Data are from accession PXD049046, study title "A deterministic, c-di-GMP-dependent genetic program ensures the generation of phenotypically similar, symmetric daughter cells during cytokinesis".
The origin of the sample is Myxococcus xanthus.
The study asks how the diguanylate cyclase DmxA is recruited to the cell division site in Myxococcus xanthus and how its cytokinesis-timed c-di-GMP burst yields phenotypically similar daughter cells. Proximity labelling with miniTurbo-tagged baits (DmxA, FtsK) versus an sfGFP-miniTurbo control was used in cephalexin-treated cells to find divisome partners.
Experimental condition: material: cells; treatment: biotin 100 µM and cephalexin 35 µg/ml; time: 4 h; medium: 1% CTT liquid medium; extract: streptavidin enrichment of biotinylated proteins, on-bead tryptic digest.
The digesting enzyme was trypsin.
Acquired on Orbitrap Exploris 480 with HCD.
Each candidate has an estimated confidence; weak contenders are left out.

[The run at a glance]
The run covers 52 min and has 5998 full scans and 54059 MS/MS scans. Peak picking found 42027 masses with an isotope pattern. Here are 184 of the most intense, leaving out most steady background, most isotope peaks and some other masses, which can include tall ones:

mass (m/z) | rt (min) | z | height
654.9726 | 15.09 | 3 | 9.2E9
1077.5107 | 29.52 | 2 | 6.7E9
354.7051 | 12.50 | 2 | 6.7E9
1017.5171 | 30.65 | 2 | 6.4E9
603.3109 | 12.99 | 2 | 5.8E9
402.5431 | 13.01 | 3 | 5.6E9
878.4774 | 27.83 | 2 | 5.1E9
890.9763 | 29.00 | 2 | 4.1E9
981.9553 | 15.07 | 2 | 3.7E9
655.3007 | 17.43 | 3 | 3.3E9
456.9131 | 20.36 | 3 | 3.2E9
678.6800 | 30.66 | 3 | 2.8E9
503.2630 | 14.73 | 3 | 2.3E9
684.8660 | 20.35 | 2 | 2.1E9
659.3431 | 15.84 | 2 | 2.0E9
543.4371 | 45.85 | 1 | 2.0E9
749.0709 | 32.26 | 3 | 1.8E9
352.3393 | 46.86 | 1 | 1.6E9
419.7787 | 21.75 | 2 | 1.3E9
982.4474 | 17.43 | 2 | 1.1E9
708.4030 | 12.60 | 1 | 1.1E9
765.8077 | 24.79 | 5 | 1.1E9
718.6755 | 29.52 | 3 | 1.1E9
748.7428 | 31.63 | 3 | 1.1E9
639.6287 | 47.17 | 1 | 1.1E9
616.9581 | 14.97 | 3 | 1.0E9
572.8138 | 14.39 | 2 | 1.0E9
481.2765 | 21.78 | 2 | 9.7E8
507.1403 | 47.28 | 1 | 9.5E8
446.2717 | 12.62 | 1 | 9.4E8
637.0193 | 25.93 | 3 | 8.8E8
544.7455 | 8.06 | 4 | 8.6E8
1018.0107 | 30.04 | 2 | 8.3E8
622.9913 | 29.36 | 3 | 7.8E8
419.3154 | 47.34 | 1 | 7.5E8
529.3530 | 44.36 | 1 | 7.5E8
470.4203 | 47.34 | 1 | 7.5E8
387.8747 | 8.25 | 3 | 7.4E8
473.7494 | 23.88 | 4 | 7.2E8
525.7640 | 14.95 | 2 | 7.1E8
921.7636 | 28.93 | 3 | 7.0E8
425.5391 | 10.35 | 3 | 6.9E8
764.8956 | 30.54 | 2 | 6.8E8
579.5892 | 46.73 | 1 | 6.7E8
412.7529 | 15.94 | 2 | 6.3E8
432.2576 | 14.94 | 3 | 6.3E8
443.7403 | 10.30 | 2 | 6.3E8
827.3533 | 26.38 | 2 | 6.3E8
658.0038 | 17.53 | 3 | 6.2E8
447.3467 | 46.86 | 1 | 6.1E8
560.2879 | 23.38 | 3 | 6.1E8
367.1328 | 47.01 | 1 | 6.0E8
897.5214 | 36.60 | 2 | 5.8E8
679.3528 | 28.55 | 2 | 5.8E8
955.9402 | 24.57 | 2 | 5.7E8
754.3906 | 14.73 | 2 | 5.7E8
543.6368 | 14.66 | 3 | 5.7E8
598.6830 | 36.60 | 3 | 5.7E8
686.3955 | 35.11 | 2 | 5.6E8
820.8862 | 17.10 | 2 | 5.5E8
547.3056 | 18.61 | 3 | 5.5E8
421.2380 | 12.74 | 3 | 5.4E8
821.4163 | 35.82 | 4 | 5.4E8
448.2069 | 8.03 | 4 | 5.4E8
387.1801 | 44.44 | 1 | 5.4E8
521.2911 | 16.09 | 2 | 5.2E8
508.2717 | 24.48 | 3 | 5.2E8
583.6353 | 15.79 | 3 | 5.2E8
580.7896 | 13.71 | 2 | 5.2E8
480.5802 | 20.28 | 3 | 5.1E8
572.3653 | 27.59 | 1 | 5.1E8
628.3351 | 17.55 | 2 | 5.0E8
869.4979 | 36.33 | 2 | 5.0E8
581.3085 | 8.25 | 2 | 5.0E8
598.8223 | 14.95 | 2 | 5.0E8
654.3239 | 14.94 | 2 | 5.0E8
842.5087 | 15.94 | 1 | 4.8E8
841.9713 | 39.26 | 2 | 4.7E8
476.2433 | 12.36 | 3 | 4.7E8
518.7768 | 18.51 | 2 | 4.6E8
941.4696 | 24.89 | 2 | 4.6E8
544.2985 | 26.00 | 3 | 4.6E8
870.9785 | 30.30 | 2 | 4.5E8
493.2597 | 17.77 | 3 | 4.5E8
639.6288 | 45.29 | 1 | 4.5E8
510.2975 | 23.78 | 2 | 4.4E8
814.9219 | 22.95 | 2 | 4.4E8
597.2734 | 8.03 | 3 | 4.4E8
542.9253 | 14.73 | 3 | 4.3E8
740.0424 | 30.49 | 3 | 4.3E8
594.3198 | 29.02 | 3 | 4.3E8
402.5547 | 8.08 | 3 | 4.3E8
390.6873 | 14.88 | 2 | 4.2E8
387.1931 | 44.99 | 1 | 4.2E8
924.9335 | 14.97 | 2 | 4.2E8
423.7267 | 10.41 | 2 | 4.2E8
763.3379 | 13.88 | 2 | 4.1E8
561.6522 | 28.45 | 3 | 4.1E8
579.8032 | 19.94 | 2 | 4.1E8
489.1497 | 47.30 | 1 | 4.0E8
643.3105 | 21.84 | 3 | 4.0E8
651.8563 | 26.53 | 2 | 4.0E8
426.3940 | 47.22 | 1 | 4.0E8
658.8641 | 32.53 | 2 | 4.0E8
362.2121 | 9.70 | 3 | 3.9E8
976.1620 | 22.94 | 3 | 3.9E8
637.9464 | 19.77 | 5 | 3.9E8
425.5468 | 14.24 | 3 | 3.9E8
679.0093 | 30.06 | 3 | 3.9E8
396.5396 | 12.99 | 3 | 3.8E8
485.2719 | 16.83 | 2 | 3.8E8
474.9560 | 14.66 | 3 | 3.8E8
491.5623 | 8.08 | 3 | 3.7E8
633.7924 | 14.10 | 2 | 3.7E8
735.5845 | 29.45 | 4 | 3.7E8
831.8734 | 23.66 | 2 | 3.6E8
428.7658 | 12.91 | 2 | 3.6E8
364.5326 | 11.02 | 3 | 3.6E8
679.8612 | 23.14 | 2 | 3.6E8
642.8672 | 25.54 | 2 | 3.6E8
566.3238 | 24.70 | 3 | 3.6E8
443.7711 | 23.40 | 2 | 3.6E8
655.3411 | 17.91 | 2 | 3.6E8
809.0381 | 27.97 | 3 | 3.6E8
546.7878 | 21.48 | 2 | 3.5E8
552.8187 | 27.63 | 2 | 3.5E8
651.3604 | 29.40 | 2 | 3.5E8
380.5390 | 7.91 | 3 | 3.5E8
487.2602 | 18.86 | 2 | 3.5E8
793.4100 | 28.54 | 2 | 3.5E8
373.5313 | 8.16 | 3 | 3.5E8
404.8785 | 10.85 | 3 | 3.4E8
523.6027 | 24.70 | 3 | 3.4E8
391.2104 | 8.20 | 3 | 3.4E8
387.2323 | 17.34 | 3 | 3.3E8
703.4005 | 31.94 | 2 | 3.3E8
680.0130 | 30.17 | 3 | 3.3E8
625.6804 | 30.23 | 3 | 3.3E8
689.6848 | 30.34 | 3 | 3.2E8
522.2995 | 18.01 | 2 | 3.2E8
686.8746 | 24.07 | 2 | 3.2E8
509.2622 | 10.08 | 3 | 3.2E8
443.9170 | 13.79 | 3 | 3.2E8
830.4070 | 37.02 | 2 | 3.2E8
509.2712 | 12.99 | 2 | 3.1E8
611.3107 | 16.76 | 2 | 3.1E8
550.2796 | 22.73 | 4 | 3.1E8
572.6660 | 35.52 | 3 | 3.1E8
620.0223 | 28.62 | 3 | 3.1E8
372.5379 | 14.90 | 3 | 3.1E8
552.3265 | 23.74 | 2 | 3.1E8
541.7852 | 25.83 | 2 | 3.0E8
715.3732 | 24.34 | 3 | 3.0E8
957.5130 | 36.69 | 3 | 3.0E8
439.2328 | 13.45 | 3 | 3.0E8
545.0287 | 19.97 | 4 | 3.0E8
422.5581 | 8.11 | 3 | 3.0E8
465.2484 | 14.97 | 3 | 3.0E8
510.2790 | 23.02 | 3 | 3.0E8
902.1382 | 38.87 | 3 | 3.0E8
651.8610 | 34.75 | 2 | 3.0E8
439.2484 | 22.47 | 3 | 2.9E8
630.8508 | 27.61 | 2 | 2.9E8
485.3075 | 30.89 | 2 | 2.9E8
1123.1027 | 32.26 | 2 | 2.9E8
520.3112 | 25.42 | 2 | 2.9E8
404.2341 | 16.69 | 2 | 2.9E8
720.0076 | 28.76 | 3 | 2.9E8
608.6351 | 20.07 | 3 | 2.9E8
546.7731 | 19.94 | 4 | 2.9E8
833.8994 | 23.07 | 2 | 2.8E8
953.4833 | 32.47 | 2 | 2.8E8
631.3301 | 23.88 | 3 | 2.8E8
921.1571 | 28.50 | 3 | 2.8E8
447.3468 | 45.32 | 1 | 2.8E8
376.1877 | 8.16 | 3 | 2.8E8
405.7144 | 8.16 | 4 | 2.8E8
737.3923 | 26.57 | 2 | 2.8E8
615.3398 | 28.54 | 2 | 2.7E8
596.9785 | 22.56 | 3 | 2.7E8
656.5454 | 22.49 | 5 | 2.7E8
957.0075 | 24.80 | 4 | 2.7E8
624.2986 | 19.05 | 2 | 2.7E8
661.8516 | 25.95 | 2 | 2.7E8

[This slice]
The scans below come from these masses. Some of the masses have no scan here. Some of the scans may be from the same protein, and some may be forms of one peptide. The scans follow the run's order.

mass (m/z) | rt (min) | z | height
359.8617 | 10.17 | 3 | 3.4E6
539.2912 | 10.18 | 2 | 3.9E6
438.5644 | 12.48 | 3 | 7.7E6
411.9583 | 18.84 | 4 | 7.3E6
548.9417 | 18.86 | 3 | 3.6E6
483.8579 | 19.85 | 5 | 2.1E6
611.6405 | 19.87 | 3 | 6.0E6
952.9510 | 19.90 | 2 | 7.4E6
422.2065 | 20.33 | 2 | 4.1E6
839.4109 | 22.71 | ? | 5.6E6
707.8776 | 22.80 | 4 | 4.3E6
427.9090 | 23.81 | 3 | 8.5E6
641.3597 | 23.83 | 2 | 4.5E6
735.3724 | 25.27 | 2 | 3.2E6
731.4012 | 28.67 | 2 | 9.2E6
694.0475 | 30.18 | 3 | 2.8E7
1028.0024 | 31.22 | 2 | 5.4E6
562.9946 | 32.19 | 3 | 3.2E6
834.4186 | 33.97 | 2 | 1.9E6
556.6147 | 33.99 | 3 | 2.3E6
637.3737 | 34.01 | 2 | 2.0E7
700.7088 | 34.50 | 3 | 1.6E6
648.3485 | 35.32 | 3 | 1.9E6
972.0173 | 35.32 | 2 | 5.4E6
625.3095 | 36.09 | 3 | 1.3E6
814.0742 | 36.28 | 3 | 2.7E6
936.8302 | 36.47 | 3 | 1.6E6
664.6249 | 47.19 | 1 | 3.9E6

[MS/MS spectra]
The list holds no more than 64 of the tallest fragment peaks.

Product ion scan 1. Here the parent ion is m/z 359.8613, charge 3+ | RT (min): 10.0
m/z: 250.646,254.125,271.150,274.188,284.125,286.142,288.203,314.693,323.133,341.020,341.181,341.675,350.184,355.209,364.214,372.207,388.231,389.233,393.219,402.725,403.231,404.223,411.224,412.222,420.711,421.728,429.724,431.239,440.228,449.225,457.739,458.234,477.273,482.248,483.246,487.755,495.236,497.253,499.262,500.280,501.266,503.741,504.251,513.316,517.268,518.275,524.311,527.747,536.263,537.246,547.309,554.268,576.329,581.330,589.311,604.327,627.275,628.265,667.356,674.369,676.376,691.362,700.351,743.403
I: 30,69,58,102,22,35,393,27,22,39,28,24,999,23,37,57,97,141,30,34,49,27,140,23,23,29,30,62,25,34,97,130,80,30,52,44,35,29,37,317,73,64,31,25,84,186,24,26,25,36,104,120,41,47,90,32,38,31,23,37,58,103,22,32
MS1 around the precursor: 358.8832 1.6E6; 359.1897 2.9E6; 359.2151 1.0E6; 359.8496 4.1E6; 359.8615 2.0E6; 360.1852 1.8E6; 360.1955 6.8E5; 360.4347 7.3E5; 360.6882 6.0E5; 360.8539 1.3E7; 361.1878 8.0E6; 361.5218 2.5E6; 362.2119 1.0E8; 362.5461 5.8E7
Fragment ions: 254.125 (b2-NH3); 271.150 (b2); 393.219 (y3-H2O); 404.223 (y7²⁺); 411.224 (y3); 497.253 (b4); 524.311 (y4); 536.263 (b5-H2O); 537.246 (b5-NH3); 554.268 (b5); 581.330 (y5); 667.356 (b6)
Best hit: NRPEGLYTK
Match confidence: high
From: Lipoyl synthase (lipA, Q1D4N0)

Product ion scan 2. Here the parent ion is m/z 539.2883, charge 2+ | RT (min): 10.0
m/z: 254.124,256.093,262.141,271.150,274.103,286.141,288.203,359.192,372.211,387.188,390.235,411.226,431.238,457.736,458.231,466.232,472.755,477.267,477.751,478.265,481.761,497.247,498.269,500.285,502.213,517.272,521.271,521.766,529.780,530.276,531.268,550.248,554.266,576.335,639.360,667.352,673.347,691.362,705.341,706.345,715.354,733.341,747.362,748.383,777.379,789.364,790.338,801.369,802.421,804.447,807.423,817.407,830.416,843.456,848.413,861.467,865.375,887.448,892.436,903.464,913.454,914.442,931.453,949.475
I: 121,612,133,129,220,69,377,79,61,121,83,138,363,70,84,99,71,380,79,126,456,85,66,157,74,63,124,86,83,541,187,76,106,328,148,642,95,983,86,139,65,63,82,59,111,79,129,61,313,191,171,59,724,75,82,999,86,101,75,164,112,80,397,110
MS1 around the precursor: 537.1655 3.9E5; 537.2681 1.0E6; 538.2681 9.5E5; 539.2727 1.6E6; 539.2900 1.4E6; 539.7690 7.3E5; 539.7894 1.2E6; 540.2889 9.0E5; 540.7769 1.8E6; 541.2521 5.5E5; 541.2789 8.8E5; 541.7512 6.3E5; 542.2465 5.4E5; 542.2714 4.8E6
Same neutral mass as scan 1, at another charge and at about the same time. Shared peaks include that scan's b2, b4, b5, b6 and y3.
Fragment ions: 254.124 (b2-NH3); 271.150 (b2); 411.226 (y3); 466.232 (b8²⁺); 497.247 (b4); 530.276 (precursor-H2O²⁺); 554.266 (b5); 639.360 (a6); 667.352 (b6); 802.421 (a7); 807.423 (y7); 830.416 (b7); 903.464 (a8); 913.454 (b8-H2O); 914.442 (b8-NH3); 931.453 (b8)
Best hit: NRPEGLYTK
Match confidence: very high
From: Lipoyl synthase (lipA, Q1D4N0)
Probably mixed in: DTGLDVSKDK/2 at m/z 539.27, with 262.141 (y2); 274.103 (b3); 387.188 (b4); 390.235 (y3); 477.267 (y4); 502.213 (b5); 576.335 (y5); 691.362 (y6); 804.447 (y7); 861.467 (y8)

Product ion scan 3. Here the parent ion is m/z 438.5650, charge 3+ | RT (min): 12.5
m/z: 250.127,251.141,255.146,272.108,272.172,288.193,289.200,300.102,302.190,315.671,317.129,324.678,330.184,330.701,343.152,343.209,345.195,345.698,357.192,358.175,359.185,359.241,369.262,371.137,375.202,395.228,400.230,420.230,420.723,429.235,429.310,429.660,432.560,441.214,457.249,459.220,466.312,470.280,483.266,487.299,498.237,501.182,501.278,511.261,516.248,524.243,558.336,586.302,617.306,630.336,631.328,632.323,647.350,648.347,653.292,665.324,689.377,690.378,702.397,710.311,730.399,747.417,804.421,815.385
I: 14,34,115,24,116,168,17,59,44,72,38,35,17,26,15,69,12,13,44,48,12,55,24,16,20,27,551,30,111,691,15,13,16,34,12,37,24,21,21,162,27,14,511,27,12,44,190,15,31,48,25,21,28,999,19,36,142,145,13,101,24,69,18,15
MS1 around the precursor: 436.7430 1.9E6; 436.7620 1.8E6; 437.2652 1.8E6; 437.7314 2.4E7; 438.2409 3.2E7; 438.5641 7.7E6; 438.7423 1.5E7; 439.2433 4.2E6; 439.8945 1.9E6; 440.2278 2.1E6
Fragment ions: 302.190 (b5²⁺); 330.701 (b6²⁺); 369.262 (b3); 395.228 (b7²⁺); 432.560 (precursor-NH3³⁺); 466.312 (b4); 524.243 (y4); 653.292 (y5); 710.311 (y6)
Best hit: VRLPHGEGYER isolated at M+1
Match confidence: low
From: Lipoyl synthase (lipA, Q1D4N0), if the peptide is right

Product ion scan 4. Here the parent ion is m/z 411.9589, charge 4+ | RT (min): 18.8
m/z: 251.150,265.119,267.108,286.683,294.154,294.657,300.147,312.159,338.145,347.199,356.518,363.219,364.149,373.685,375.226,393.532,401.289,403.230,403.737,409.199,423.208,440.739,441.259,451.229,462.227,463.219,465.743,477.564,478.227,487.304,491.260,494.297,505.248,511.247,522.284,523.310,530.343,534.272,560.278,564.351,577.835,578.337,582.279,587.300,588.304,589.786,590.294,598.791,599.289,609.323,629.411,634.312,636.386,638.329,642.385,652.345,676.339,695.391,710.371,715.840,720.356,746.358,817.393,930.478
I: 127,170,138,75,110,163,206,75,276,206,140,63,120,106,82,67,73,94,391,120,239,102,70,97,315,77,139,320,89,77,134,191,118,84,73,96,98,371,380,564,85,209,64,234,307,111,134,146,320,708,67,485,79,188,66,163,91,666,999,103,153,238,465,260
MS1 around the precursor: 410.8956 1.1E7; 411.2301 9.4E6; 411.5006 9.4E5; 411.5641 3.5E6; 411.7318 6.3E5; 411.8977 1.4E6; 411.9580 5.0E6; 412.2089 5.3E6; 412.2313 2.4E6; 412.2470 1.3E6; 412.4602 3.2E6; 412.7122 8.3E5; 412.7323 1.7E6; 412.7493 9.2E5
Fragment ions: 300.147 (y5²⁺); 338.145 (internal AEH); 347.199 (y3); 356.518 (y9³⁺); 364.149 (internal YAE); 373.685 (y6²⁺); 409.199 (y7²⁺); 423.208 (y11³⁺); 451.229 (internal AEHL); 462.227 (y4); 465.743 (y8²⁺); 477.564 (y12³⁺); 511.247 (y13³⁺); 534.272 (y9²⁺); 589.786 (y10-H2O²⁺); 598.791 (y10²⁺); 599.289 (y5); 634.312 (y11²⁺); 715.840 (y12²⁺); 746.358 (y6); 817.393 (y7); 930.478 (y8)
Best hit: LTYAEHLAFHDTAR
Match confidence: very high
From: Glutamate--cysteine ligase (MXAN_5806, Q1D080)

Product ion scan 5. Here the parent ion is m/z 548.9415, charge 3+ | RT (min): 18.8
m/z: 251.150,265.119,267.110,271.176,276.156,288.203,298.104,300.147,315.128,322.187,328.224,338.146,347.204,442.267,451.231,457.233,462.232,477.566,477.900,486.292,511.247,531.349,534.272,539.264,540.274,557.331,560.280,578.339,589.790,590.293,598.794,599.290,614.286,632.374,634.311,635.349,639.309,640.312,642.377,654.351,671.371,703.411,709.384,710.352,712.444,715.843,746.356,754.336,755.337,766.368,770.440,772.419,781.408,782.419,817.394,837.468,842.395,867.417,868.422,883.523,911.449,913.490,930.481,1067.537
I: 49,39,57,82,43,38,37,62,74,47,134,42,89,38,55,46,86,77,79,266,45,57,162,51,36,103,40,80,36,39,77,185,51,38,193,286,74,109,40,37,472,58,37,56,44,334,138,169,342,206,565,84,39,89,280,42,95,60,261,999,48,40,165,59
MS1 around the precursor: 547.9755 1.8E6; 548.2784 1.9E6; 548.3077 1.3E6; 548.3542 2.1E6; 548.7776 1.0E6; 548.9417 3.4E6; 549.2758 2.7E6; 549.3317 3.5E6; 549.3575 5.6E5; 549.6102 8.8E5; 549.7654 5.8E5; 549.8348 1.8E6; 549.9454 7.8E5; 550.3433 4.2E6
Same neutral mass as scan 4, at another charge and at about the same time. Recurring here: that scan's y7, y8, y9²⁺, y10²⁺, y11²⁺, y12²⁺, y12³⁺ and y13³⁺.
Fragment ions: 300.147 (y5²⁺); 322.187 (internal HLA); 338.146 (internal AEH); 347.204 (y3); 451.231 (internal AEHL); 457.233 (y8-NH3²⁺); 462.232 (y4); 477.566 (y12³⁺); 477.900 (y12³⁺+i); 511.247 (y13³⁺); 534.272 (y9²⁺); 589.790 (y10-H2O²⁺); 590.293 (y10-H2O²⁺+i); 598.794 (y10²⁺); 599.290 (y5); 634.311 (y11²⁺); 715.843 (y12²⁺); 746.356 (y6); 766.368 (y13²⁺); 817.394 (y7); 930.481 (y8); 1067.537 (y9)
Best hit: LTYAEHLAFHDTAR
Match confidence: very high
From: Glutamate--cysteine ligase (MXAN_5806, Q1D080)
Probably mixed in: TIIVNAPIEK/2 at m/z 549.33, with 276.156 (y2); 328.224 (b3); 486.292 (y4); 557.331 (y5); 671.371 (y6); 770.440 (y7); 883.523 (y8)

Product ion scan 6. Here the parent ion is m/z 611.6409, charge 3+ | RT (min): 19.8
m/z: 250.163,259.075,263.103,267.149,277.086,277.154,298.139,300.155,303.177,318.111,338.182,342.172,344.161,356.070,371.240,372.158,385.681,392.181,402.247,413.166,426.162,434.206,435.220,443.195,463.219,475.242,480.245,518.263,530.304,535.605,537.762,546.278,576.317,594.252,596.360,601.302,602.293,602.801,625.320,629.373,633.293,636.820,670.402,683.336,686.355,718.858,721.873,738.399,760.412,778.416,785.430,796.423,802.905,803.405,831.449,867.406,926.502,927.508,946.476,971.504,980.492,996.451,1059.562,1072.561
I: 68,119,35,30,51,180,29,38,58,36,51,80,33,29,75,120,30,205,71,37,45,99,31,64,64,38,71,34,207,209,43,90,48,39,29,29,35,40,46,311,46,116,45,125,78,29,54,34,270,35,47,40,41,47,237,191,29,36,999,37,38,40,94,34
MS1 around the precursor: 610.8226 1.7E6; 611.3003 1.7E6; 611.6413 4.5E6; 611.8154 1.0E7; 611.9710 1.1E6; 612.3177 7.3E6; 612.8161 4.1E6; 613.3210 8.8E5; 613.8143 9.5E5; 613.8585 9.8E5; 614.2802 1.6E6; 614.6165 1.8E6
Fragment ions: 385.681 (y7²⁺); 434.206 (y8²⁺); 535.605 (y15³⁺); 633.293 (y6); 718.858 (y13²⁺); 802.905 (y15²⁺); 803.405 (y15²⁺+i); 867.406 (y8); 980.492 (y9)
Best hit: VEPAEDVLLPHESGQGR
Match confidence: high
Alternatives: EM(ox)LAVAETWDNGKPVR isolated at M+1, very low
Different peptides fit this precursor.
From: pre-crRNA processing endonuclease (MXAN_7019, Q1CWU1)
Probably mixed in: YLDAMVQVQR/2 at m/z 611.82, with 277.154 (b2); 303.177 (y2); 392.181 (b3); 402.247 (y3); 463.219 (b4); 530.304 (y4); 629.373 (y5); 760.412 (y6); 831.449 (y7); 946.476 (y8); 1059.562 (y9)

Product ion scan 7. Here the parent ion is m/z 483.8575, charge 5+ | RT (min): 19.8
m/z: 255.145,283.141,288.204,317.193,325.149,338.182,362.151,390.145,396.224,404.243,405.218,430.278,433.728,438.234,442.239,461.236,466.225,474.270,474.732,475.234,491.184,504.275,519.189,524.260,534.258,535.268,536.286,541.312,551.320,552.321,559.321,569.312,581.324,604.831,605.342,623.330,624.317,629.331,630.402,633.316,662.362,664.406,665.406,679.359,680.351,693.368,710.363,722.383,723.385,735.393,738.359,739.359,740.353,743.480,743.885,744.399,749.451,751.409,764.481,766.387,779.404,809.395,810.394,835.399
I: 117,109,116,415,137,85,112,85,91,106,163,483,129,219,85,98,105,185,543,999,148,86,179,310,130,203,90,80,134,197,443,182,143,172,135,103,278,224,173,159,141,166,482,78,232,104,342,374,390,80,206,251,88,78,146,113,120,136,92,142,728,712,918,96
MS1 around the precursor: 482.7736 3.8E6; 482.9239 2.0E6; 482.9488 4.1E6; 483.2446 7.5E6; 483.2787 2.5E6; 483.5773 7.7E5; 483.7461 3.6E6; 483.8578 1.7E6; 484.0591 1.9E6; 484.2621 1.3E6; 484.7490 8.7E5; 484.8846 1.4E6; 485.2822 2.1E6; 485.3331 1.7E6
Fragment ions: 438.234 (y20⁵⁺); 504.275 (y4); 623.330 (b12-NH3²⁺); 629.331 (y17³⁺); 633.316 (y5); 743.885 (y13²⁺)
Best hit: DLTTVAEAKPHVVAHNVETVER
Match confidence: low
From: Lipoyl synthase (lipA, Q1D4N0), if the peptide is right
Probably mixed in: WGYELAAR/2 at m/z 483.25, with 317.193 (y3); 430.278 (y4); 559.321 (y5); 722.383 (y6); 779.404 (y7)

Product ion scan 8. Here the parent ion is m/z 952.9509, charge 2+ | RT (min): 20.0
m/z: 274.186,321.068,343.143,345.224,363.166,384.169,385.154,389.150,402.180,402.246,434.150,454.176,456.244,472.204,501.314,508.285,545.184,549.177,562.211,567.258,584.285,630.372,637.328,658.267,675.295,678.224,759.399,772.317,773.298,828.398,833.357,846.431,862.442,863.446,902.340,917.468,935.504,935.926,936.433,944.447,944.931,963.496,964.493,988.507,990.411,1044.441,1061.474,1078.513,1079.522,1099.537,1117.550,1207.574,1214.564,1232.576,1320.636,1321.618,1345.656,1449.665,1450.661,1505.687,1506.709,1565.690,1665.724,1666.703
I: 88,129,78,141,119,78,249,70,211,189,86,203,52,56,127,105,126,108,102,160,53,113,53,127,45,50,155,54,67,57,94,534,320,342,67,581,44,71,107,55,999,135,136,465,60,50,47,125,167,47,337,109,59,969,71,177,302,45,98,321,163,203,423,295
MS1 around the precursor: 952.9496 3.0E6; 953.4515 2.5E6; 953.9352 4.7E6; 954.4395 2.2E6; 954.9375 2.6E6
Fragment ions: 345.224 (y3); 456.244 (b4); 508.285 (y4); 637.328 (y5); 862.442 (y7); 863.446 (y7+i); 944.447 (precursor-NH3²⁺); 963.496 (y8); 964.493 (y8+i); 1061.474 (y9-NH3); 1078.513 (y9); 1079.522 (y9+i); 1320.636 (y11); 1449.665 (y12)
Best hit: LNIDENQDTPQEYGIR
Match confidence: high
From: Thioredoxin (trxA, A0A4Y6AKC0)

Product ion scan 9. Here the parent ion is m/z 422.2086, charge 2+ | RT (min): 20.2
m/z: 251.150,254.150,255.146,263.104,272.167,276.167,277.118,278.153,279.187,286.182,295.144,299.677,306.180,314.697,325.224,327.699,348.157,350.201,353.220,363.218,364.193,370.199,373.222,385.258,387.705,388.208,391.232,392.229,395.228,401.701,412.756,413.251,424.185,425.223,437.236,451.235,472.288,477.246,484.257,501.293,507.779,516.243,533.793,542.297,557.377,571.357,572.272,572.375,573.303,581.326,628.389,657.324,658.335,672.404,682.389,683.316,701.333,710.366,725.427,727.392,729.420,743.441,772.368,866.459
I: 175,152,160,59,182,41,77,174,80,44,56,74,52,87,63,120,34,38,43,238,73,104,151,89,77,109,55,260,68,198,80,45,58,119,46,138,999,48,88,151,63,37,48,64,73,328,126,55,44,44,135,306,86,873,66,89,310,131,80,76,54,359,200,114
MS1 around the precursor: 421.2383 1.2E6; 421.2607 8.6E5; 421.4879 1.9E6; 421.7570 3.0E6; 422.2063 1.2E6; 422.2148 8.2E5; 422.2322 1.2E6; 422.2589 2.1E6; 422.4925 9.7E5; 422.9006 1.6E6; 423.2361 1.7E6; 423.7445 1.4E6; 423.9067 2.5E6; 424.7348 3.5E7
Fragment ions: 278.153 (y2); 425.223 (y3); 683.316 (y5-H2O); 701.333 (y5); 772.368 (y6)
Best hit: AAEFFMK
Match confidence: moderate
From: Lipoyl synthase (lipA, Q1D4N0), if the peptide is right

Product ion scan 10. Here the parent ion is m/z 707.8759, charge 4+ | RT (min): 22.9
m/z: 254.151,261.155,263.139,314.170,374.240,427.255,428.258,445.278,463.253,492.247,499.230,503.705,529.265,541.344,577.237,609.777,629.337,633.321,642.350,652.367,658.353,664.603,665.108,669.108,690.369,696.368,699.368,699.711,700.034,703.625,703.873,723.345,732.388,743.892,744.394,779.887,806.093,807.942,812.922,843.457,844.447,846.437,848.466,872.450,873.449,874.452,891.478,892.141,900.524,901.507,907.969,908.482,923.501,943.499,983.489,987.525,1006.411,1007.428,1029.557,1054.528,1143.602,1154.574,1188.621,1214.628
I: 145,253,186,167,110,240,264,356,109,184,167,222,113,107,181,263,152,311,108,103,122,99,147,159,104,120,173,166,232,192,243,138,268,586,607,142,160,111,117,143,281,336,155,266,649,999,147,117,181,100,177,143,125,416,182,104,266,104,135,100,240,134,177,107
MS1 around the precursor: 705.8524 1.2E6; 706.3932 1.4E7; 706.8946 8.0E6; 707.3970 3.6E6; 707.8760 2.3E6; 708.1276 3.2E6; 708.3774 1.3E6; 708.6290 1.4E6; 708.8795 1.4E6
Fragment ions: 463.253 (b9-H2O²⁺); 492.247 (y8²⁺); 529.265 (b5); 629.337 (y17³⁺); 633.321 (y5); 642.350 (b6); 699.711 (b20³⁺); 703.625 (precursor-NH3⁴⁺); 703.873 (precursor-NH3⁴⁺+i); 732.388 (y6); 743.892 (y13²⁺); 744.394 (y13²⁺+i); 807.942 (y14²⁺); 843.457 (y15²⁺); 844.447 (b8); 846.437 (y7); 848.466 (y23³⁺); 891.478 (y24³⁺); 907.969 (y16²⁺); 923.501 (b18²⁺); 943.499 (b9); 983.489 (y8); 1054.528 (y9); 1143.602 (b11); 1214.628 (b12)
Best hit: GVEKDLTTVAEAKPHVVAHNVETVER
Match confidence: very high
From: Lipoyl synthase (lipA, Q1D4N0)

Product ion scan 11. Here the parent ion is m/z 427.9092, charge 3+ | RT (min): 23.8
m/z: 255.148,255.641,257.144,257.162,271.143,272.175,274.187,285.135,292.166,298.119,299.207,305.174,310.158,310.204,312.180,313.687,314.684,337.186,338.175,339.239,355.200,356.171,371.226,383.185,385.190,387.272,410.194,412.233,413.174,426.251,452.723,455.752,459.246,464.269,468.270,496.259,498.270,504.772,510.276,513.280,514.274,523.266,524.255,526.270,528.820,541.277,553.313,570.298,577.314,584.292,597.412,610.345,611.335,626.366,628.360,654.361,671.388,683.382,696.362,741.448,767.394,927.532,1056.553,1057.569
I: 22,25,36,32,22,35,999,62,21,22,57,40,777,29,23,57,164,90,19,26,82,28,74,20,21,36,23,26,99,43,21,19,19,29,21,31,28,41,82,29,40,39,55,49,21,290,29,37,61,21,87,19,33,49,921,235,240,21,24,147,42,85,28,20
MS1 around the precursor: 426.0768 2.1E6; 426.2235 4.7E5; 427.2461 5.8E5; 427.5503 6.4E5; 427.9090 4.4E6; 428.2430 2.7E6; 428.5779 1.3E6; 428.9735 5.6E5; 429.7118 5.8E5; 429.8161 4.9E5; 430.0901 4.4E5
Fragment ions: 257.162 (y2-NH3); 271.143 (b4²⁺); 274.187 (y2); 314.684 (y3²⁺); 337.186 (b3-H2O); 338.175 (b3-NH3); 355.200 (b3); 371.226 (y4²⁺); 455.752 (y5-NH3²⁺); 464.269 (y5²⁺); 496.259 (b6-NH3²⁺); 504.772 (b6²⁺); 513.280 (a4); 523.266 (b4-H2O); 524.255 (b4-NH3); 526.270 (internal PEWL); 541.277 (b4); 577.314 (y7²⁺); 611.335 (y3-NH3); 626.366 (a5); 628.360 (y3); 654.361 (b5); 741.448 (y4); 927.532 (y5); 1056.553 (y6)
Best hit: KPEWLK(bio)VR
Match confidence: high
From: Lipoyl synthase (lipA, Q1D4N0)

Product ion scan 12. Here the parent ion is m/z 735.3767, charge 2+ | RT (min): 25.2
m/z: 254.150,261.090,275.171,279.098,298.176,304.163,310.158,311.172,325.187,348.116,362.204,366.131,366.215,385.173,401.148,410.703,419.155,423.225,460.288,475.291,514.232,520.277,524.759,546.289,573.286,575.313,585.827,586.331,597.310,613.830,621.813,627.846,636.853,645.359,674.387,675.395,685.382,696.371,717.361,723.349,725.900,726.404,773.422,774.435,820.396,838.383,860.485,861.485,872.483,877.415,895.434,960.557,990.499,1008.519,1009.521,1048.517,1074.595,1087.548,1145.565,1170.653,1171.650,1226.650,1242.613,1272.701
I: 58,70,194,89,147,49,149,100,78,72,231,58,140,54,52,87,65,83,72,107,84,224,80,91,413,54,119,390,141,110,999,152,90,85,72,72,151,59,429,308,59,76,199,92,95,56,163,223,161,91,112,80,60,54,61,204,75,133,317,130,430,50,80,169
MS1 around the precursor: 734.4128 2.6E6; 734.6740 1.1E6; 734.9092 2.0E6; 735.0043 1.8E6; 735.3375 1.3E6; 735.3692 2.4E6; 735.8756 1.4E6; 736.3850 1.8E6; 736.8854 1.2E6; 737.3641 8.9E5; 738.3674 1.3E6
Fragment ions: 325.187 (b4); 366.215 (y3); 423.225 (internal PPLD); 520.277 (internal PPPLD); 524.759 (y9²⁺); 573.286 (y10²⁺); 621.813 (y11²⁺); 723.349 (y6); 838.383 (y7); 1048.517 (y9); 1145.565 (y10); 1242.613 (y11)
Best hit: VGAPPPLDPMEPIH
Match confidence: high
From: Lipoyl synthase (lipA, Q1D4N0)

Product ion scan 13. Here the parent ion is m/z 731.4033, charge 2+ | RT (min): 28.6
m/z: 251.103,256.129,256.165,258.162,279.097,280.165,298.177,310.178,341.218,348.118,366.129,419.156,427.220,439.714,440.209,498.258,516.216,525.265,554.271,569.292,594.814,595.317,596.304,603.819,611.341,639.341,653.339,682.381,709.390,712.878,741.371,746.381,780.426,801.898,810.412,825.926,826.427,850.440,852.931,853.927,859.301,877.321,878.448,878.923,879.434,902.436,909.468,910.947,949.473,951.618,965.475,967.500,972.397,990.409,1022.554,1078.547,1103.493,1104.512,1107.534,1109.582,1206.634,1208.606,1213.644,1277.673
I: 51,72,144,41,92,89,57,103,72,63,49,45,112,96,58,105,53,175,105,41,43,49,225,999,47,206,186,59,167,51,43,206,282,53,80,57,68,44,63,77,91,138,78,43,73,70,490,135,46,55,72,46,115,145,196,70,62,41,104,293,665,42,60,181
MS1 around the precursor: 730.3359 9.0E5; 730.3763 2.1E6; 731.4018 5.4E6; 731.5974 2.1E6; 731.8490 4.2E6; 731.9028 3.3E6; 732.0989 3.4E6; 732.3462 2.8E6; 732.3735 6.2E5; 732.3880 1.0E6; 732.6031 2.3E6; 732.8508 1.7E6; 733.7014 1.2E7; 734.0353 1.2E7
Fragment ions: 256.129 (internal APS); 256.165 (b3); 280.165 (internal PSI-H2O); 298.177 (internal PSI); 310.178 (y2); 427.220 (internal PSIE); 498.258 (internal PSIEA); 525.265 (y4); 594.814 (y11-H2O²⁺); 595.317 (y11-H2O²⁺+i); 596.304 (y5); 603.819 (y11²⁺); 611.341 (internal PSIEAL); 639.341 (y12²⁺); 682.381 (b7); 709.390 (y6); 780.426 (y7); 909.468 (y8); 1022.554 (y9); 1109.582 (y10); 1206.634 (y11); 1277.673 (y12)
Best hit: AIAPSIEALASQYK
Match confidence: very high
From: Thioredoxin (trxA, A0A4Y6AKC0)

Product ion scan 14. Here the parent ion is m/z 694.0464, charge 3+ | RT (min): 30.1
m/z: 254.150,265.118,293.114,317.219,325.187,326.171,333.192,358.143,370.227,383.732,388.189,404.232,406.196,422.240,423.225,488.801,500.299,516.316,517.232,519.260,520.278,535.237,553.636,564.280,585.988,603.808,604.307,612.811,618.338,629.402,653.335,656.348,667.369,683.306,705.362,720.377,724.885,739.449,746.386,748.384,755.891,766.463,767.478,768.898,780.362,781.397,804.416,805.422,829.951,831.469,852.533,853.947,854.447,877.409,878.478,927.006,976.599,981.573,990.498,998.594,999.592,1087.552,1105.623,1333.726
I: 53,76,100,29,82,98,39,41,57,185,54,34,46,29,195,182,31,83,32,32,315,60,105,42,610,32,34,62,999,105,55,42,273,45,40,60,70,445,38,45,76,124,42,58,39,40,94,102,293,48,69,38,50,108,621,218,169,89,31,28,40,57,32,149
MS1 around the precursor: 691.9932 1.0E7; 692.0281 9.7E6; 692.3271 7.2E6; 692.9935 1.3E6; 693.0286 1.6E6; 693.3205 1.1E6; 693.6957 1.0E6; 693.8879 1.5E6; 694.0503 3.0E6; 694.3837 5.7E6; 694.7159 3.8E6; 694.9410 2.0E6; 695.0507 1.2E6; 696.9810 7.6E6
Compared with scan 12, this peptide measures about 610.38 Da heavier. Shared peaks include that scan's b4. Moved by the same mass, divided by the ion's charge: scan 12's y3 to 976.599 (y9 here), y6 to 1333.726 (y12 here), y9²⁺ to 829.951 (y15²⁺ here), y10²⁺ to 878.478 (y16²⁺ here), y11²⁺ to 927.006 (y17²⁺ here).
Fragment ions: 317.219 (y3); 325.187 (b4); 326.171 (internal PLD); 358.143 (internal PME); 383.732 (y7²⁺); 404.232 (b5-H2O); 422.240 (b5); 423.225 (internal PPLD); 488.801 (y9²⁺); 516.316 (y5); 520.278 (internal PPPLD); 618.338 (y17³⁺); 629.402 (y6); 667.369 (y12²⁺); 683.306 (internal PLDPME); 724.885 (y13²⁺); 766.463 (y7); 829.951 (y15²⁺); 878.478 (y16²⁺); 927.006 (y17²⁺); 976.599 (y9); 1333.726 (y12)
Best hit: VGAPPPLDPMEPIHLAQAVK
Match confidence: very high
From: Lipoyl synthase (lipA, Q1D4N0)

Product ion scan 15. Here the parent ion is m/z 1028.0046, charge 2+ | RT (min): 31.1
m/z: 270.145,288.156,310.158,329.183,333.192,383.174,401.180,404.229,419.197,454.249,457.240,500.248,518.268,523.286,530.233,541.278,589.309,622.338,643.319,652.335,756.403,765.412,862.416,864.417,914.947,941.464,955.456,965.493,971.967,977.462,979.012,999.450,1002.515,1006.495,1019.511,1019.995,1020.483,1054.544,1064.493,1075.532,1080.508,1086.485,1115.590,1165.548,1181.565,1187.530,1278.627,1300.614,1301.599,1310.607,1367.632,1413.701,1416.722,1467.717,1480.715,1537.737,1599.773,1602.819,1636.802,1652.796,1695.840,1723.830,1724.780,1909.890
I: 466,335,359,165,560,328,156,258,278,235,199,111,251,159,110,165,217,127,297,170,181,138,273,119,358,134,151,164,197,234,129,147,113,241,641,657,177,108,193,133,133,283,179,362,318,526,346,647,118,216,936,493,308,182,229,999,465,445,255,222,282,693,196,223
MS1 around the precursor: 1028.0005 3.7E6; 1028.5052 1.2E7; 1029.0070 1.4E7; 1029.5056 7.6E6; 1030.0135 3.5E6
Fragment ions: 270.145 (b3-H2O); 288.156 (b3); 401.180 (b4-H2O); 419.197 (b4); 500.248 (b5-H2O); 518.268 (b5); 523.286 (y4); 652.335 (y5); 765.412 (y6); 965.493 (y8); 977.462 (y18²⁺); 1080.508 (y9); 1181.565 (y10); 1310.607 (y11); 1367.632 (y12); 1480.715 (y13); 1537.737 (y14); 1636.802 (y15)
Best hit: TSVMVGLGETDAELEQTFK
Match confidence: very high
From: Lipoyl synthase (lipA, Q1D4N0)

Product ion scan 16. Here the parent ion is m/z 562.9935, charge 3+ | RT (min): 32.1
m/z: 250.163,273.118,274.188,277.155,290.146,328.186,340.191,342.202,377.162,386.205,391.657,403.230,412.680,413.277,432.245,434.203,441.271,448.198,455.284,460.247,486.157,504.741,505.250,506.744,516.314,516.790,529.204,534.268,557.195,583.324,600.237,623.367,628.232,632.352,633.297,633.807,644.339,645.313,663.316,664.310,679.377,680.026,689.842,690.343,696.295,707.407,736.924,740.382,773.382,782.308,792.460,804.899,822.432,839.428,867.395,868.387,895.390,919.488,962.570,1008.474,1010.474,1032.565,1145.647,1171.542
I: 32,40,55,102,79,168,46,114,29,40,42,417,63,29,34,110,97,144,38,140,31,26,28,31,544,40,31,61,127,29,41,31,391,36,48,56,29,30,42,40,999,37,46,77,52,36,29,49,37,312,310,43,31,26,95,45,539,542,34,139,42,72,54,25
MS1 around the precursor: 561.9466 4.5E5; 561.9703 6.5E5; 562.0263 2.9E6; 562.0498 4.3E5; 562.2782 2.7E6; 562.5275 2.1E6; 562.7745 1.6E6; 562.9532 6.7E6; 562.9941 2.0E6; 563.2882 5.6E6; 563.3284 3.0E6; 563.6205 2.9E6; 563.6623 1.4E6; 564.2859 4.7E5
Fragment ions: 432.245 (y4); 460.247 (y8²⁺); 516.790 (y9²⁺); 707.407 (y6); 736.924 (y13²⁺); 822.432 (y7); 919.488 (y8); 1032.565 (y9); 1145.647 (y10)
Best hit: TIVEVLIPDFKGVEK
Match confidence: high
From: Lipoyl synthase (lipA, Q1D4N0)
Probably mixed in: GMC(cam)HAAPGIIYLLDR/3 at m/z 562.95, with 290.146 (y2); 403.230 (y3); 486.157 (b4); 516.314 (y4); 557.195 (b5); 628.232 (b6); 679.377 (y5); 782.308 (b8); 792.460 (y6); 895.390 (b9); 962.570 (y8); 1008.474 (b10); 1171.542 (b11)

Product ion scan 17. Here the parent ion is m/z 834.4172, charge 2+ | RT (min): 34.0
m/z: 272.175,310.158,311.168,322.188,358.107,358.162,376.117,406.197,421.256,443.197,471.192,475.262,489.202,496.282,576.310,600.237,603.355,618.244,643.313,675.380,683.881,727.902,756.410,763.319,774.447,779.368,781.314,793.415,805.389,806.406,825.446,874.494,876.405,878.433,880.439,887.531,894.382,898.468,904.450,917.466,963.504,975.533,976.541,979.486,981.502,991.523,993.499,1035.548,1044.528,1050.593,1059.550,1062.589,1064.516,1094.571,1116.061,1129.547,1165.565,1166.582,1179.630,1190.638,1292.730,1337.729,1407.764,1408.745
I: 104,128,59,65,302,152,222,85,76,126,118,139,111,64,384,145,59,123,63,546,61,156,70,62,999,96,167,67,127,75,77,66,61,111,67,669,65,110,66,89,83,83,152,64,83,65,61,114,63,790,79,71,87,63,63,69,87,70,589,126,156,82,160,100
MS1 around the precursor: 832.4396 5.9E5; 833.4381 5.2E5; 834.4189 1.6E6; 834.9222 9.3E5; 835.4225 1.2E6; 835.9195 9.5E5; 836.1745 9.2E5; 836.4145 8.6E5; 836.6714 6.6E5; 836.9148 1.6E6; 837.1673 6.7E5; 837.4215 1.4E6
Fragment ions: 358.107 (b3-H2O); 358.162 (internal DLE); 376.117 (b3); 406.197 (internal LEY); 471.192 (b4-H2O); 475.262 (y4); 489.202 (b4); 576.310 (y5); 600.237 (b5-H2O); 618.244 (b5); 675.380 (y6); 774.447 (y7); 781.314 (b6); 887.531 (y8); 1050.593 (y9); 1179.630 (y10); 1292.730 (y11)
Best hit: EMDLEYIVVTSVNR
Match confidence: very high
From: Lipoyl synthase (lipA, Q1D4N0)

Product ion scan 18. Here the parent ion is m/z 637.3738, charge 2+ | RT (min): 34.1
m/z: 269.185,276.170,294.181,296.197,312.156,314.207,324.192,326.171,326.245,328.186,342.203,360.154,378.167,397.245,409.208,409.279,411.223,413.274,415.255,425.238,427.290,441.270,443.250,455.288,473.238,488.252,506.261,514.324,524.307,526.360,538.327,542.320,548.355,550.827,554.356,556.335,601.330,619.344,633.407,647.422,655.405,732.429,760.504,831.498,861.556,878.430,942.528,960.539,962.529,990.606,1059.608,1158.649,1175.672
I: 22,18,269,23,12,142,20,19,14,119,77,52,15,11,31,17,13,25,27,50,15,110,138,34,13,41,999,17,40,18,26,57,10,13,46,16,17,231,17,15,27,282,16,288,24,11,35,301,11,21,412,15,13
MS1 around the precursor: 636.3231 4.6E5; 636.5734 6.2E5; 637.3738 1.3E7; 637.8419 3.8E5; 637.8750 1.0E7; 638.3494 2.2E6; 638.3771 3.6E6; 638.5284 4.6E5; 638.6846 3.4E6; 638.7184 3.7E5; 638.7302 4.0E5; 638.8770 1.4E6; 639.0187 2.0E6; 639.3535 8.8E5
Against scan 16, this peptide measures about 413.23 Da lighter. Moved by the same mass: scan 16's y6 to 294.181 (y2 here), y7 to 409.208 (y3 here), y8 to 506.261 (y4 here), y9 to 619.344 (y5 here), y10 to 732.429 (y6 here).
Fragment ions: 276.170 (y2-H2O); 294.181 (y2); 296.197 (b3-H2O); 314.207 (b3); 326.171 (internal IPD); 326.245 (internal VLI); 328.186 (internal VEV); 360.154 (internal PDF); 409.208 (y3); 415.255 (a4); 425.238 (b4-H2O); 443.250 (b4); 455.288 (internal EVLI); 473.238 (internal IPDF); 488.252 (y4-H2O); 506.261 (y4); 514.324 (a5); 524.307 (b5-H2O); 542.320 (b5); 601.330 (y5-H2O); 619.344 (y5); 655.405 (b6); 732.429 (y6); 831.498 (y7); 942.528 (y8-H2O); 960.539 (y8); 1059.608 (y9)
Best hit: TIVEVLIPDFK
Match confidence: very high
From: Lipoyl synthase (lipA, Q1D4N0)
Probably mixed in: EIVVEGQPGEELFVVIR/3 at m/z 638.35, with 342.203 (b3); 441.270 (b4); 633.407 (y5); 1158.649 (y10)

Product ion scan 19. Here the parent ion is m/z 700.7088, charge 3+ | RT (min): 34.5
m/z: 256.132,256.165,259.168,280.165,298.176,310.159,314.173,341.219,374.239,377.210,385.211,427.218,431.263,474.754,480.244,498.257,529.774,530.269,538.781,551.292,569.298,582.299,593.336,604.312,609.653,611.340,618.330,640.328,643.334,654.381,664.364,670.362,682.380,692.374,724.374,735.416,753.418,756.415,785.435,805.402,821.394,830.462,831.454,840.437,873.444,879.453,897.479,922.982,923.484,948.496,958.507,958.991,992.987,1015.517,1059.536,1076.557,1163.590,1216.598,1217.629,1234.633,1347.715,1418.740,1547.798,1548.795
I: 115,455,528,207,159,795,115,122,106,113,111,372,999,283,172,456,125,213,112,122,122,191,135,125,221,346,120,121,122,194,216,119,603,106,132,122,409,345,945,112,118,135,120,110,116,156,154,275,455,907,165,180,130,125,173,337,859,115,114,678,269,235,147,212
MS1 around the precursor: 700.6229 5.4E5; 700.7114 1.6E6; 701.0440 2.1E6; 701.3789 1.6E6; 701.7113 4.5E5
Against scan 13, the neutral mass is about 638.31 Da heavier. Recurring here: that scan's b3 and b7. Moved by the same mass: scan 13's y2 to 948.496 (y6 here), y4 to 1163.590 (y8 here), y5 to 1234.633 (y9 here), y6 to 1347.715 (y10 here), y7 to 1418.740 (y11 here).
Fragment ions: 256.165 (b3); 280.165 (internal PSI-H2O); 298.176 (internal PSI); 314.173 (internal IEA); 374.239 (y3); 385.211 (internal EALA); 427.218 (internal PSIE); 431.263 (y4); 474.754 (y6²⁺); 498.257 (internal PSIEA); 530.269 (y7-NH3²⁺); 538.781 (y7²⁺); 582.299 (y8²⁺); 611.340 (internal PSIEAL); 654.381 (a7); 664.364 (b7-H2O); 682.380 (b7); 735.416 (b8-H2O); 753.418 (b8); 785.435 (y5); 922.982 (y15²⁺); 923.484 (y15²⁺+i); 948.496 (y6); 958.507 (y16²⁺); 1059.536 (y7-NH3); 1076.557 (y7); 1163.590 (y8); 1216.598 (y9-H2O); 1234.633 (y9); 1347.715 (y10); 1418.740 (y11); 1547.798 (y12); 1548.795 (y12+i)
Best hit: AIAPSIEALASQYK(bio)GQVK
Match confidence: high
From: Thioredoxin (trxA, A0A4Y6AKC0)

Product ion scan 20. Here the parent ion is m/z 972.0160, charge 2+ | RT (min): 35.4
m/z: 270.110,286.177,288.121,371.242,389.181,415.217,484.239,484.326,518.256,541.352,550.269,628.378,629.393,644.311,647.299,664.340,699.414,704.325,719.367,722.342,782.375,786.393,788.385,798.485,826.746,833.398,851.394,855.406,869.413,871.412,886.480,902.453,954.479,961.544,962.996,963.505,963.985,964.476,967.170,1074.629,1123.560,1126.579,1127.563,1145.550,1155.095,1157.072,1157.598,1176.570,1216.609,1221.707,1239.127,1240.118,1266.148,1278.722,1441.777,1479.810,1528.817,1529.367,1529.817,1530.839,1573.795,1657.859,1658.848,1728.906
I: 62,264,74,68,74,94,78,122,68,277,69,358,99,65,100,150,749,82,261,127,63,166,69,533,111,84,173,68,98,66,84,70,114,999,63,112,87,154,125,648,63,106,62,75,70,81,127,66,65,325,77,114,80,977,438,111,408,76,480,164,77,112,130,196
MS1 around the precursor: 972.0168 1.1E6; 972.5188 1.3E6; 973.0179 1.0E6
Fragment ions: 270.110 (internal AES-H2O); 286.177 (b3); 288.121 (internal AES); 415.217 (b4); 484.239 (b5-H2O); 484.326 (y4); 541.352 (y5); 628.378 (y6); 647.299 (b6-H2O); 699.414 (y7); 704.325 (b7-H2O); 722.342 (b7); 798.485 (y8); 851.394 (b8-H2O); 869.413 (b8); 961.544 (y9); 963.505 (precursor-NH3²⁺); 964.476 (b9-H2O); 1074.629 (y10); 1145.550 (b10); 1221.707 (y11); 1278.722 (y12); 1441.777 (y13); 1528.817 (y14); 1529.817 (y14+i); 1657.859 (y15); 1658.848 (y15+i); 1728.906 (y16)
Best hit: TLAESYGFLYVASGPLVR
Match confidence: very high
From: Lipoyl synthase (lipA, Q1D4N0)

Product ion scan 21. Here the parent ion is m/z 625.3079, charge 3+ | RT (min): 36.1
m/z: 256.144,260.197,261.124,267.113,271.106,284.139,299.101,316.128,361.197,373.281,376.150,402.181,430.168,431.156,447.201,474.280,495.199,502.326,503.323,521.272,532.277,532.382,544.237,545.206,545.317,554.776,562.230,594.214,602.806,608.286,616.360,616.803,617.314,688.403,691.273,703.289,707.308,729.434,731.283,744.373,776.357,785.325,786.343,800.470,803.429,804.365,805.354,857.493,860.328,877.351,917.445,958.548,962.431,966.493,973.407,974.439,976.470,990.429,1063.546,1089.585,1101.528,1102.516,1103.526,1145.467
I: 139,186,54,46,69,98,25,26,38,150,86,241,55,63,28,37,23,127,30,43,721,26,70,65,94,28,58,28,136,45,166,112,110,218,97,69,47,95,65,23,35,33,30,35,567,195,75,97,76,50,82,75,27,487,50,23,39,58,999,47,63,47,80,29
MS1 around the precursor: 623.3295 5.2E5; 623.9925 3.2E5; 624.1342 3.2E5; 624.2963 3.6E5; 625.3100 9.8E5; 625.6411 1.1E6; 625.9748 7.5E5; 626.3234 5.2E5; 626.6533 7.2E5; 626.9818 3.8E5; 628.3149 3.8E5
Fragment ions: 361.197 (y2); 474.280 (y3); 545.317 (y4); 616.360 (y5); 729.434 (y6); 785.325 (b8); 800.470 (y7); 857.493 (y8); 958.548 (y9); 1089.585 (y10); 1145.467 (b12)
Best hit: GADC(cam)VNPAMTGALAALWR
Match confidence: high
From: Glutamate--cysteine ligase (MXAN_5806, Q1D080)

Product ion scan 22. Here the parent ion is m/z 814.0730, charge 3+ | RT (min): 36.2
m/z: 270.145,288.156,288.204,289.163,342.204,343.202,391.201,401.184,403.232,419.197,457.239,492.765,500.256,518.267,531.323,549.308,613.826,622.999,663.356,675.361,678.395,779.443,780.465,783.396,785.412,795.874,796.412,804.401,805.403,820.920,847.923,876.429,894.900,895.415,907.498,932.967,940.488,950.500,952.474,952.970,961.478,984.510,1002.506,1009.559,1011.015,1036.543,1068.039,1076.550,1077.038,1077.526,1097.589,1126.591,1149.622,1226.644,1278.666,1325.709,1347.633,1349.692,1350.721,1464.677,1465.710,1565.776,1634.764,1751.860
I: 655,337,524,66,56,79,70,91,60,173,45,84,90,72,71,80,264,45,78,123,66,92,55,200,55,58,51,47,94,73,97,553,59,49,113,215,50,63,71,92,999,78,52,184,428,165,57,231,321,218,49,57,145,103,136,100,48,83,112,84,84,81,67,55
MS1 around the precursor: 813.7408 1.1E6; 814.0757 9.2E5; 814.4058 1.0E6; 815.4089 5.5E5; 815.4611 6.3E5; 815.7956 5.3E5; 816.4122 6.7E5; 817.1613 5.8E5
Fragment ions: 270.145 (b3-H2O); 288.156 (b3); 288.204 (y2); 391.201 (a4); 401.184 (b4-H2O); 403.232 (y3); 419.197 (b4); 500.256 (b5-H2O); 518.267 (b5); 531.323 (y4); 675.361 (y11²⁺); 678.395 (y5); 779.443 (y6); 783.396 (y13²⁺); 847.923 (y14²⁺); 876.429 (y15²⁺); 907.498 (y7); 932.967 (y16²⁺); 952.474 (y17-H2O²⁺); 952.970 (y17-NH3²⁺); 961.478 (y17²⁺); 1002.506 (y18-NH3²⁺); 1011.015 (y18²⁺); 1036.543 (y8); 1068.039 (y19-NH3²⁺); 1076.550 (y19²⁺); 1149.622 (y9); 1278.666 (y10); 1349.692 (y11); 1565.776 (y13); 1751.860 (y15)
Best hit: TSVMVGLGETDAELEQTFKDLR isolated at M+1
Match confidence: very high
From: Lipoyl synthase (lipA, Q1D4N0)

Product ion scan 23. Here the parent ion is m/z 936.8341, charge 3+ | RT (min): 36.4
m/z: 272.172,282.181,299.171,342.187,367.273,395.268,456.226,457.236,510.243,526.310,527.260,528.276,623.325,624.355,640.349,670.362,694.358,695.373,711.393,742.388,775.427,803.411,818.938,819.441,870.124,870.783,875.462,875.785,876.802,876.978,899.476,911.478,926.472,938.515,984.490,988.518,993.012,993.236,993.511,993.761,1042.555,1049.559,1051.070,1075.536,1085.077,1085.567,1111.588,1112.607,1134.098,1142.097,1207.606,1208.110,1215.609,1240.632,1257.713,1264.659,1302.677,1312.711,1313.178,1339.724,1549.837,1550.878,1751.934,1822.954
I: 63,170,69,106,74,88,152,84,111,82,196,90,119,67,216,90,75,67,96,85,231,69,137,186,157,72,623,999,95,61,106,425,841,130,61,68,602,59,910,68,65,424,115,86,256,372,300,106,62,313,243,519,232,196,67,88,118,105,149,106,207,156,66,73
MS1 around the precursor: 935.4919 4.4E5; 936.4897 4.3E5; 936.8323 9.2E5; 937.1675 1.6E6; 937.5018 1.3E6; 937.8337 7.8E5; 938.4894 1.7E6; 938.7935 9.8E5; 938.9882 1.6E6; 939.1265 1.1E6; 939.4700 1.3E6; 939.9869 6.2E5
Fragment ions: 282.181 (b3); 299.171 (internal NAL); 342.187 (internal PLM); 367.273 (a4); 395.268 (b4); 456.226 (internal PLMN); 526.310 (b5); 623.325 (b6-NH3); 640.349 (b6); 670.362 (y12²⁺); 694.358 (b7-NH3); 711.393 (b7); 742.388 (y6); 775.427 (y14²⁺); 818.938 (y15²⁺); 819.441 (y15²⁺+i); 875.462 (y24³⁺); 911.478 (y17²⁺); 926.472 (y8); 984.490 (y18-NH3²⁺); 993.012 (y18²⁺); 993.511 (y18²⁺+i); 1049.559 (y19²⁺); 1085.077 (y20²⁺); 1111.588 (y10); 1142.097 (y21²⁺); 1207.606 (y22²⁺); 1208.110 (y22²⁺+i); 1240.632 (y11); 1339.724 (y12); 1549.837 (y14)
Best hit: LAPLMNALYANSPIVEGKPSGYLSFR
Match confidence: very high
From: Glutamate--cysteine ligase (MXAN_5806, Q1D080)

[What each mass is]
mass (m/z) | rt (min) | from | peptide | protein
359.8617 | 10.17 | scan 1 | NRPEGLYTK | lipA
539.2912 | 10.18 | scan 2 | NRPEGLYTK | lipA
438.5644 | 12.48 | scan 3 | VRLPHGEGYER isolated at M+1 (only a guess) | lipA, if the peptide is right
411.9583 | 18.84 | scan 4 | LTYAEHLAFHDTAR | Glutamate--cysteine ligase (Q1D080)
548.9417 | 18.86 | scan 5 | LTYAEHLAFHDTAR | Glutamate--cysteine ligase (Q1D080)
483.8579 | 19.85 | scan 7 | DLTTVAEAKPHVVAHNVETVER (uncertain) | lipA, if the peptide is right
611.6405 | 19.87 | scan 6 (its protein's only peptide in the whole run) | VEPAEDVLLPHESGQGR | pre-crRNA processing endonuclease (Q1CWU1) (rests on one peptide)
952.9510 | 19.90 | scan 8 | LNIDENQDTPQEYGIR | trxA
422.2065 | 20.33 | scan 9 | AAEFFMK (uncertain) | lipA, if the peptide is right
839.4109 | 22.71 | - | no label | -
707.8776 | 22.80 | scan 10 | GVEKDLTTVAEAKPHVVAHNVETVER | lipA
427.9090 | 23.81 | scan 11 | KPEWLK(bio)VR | lipA
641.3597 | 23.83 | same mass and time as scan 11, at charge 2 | KPEWLK(bio)VR | lipA
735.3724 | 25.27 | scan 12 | VGAPPPLDPMEPIH | lipA
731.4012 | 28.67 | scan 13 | AIAPSIEALASQYK | trxA
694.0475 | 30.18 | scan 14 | VGAPPPLDPMEPIHLAQAVK | lipA
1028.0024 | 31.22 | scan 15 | TSVMVGLGETDAELEQTFK | lipA
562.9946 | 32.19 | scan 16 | TIVEVLIPDFKGVEK | lipA
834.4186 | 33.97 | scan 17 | EMDLEYIVVTSVNR | lipA
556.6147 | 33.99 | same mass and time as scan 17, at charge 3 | EMDLEYIVVTSVNR | lipA
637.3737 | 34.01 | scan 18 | TIVEVLIPDFK | lipA
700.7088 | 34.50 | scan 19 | AIAPSIEALASQYK(bio)GQVK | trxA
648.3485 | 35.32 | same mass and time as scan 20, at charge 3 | TLAESYGFLYVASGPLVR | lipA
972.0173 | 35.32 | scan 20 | TLAESYGFLYVASGPLVR | lipA
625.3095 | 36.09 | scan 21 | GADC(cam)VNPAMTGALAALWR | Glutamate--cysteine ligase (Q1D080)
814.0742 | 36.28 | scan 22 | TSVMVGLGETDAELEQTFKDLR isolated at M+1 | lipA
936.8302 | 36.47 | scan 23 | LAPLMNALYANSPIVEGKPSGYLSFR | Glutamate--cysteine ligase (Q1D080)
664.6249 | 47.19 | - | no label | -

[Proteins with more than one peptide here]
- Scans 1, 2, 10, 11, 12, 14, 15, 16, 17, 18, 20 and 22: 11 peptides of Lipoyl synthase (lipA, Q1D4N0). These scans cover residues 7-14, 74-107, 132-168, 192-222 and 258-275 of its 298 residues. Scans 3, 7 and 9 may belong here too.
- Scans 4, 5, 21 and 23: 3 peptides of Glutamate--cysteine ligase (MXAN_5806, Q1D080). These scans cover residues 204-229, 321-338 and 357-370 of its 445 residues.
- Scans 8, 13 and 19: 3 peptides of Thioredoxin (trxA, A0A4Y6AKC0). These scans cover residues 39-56 and 60-75 of its 110 residues.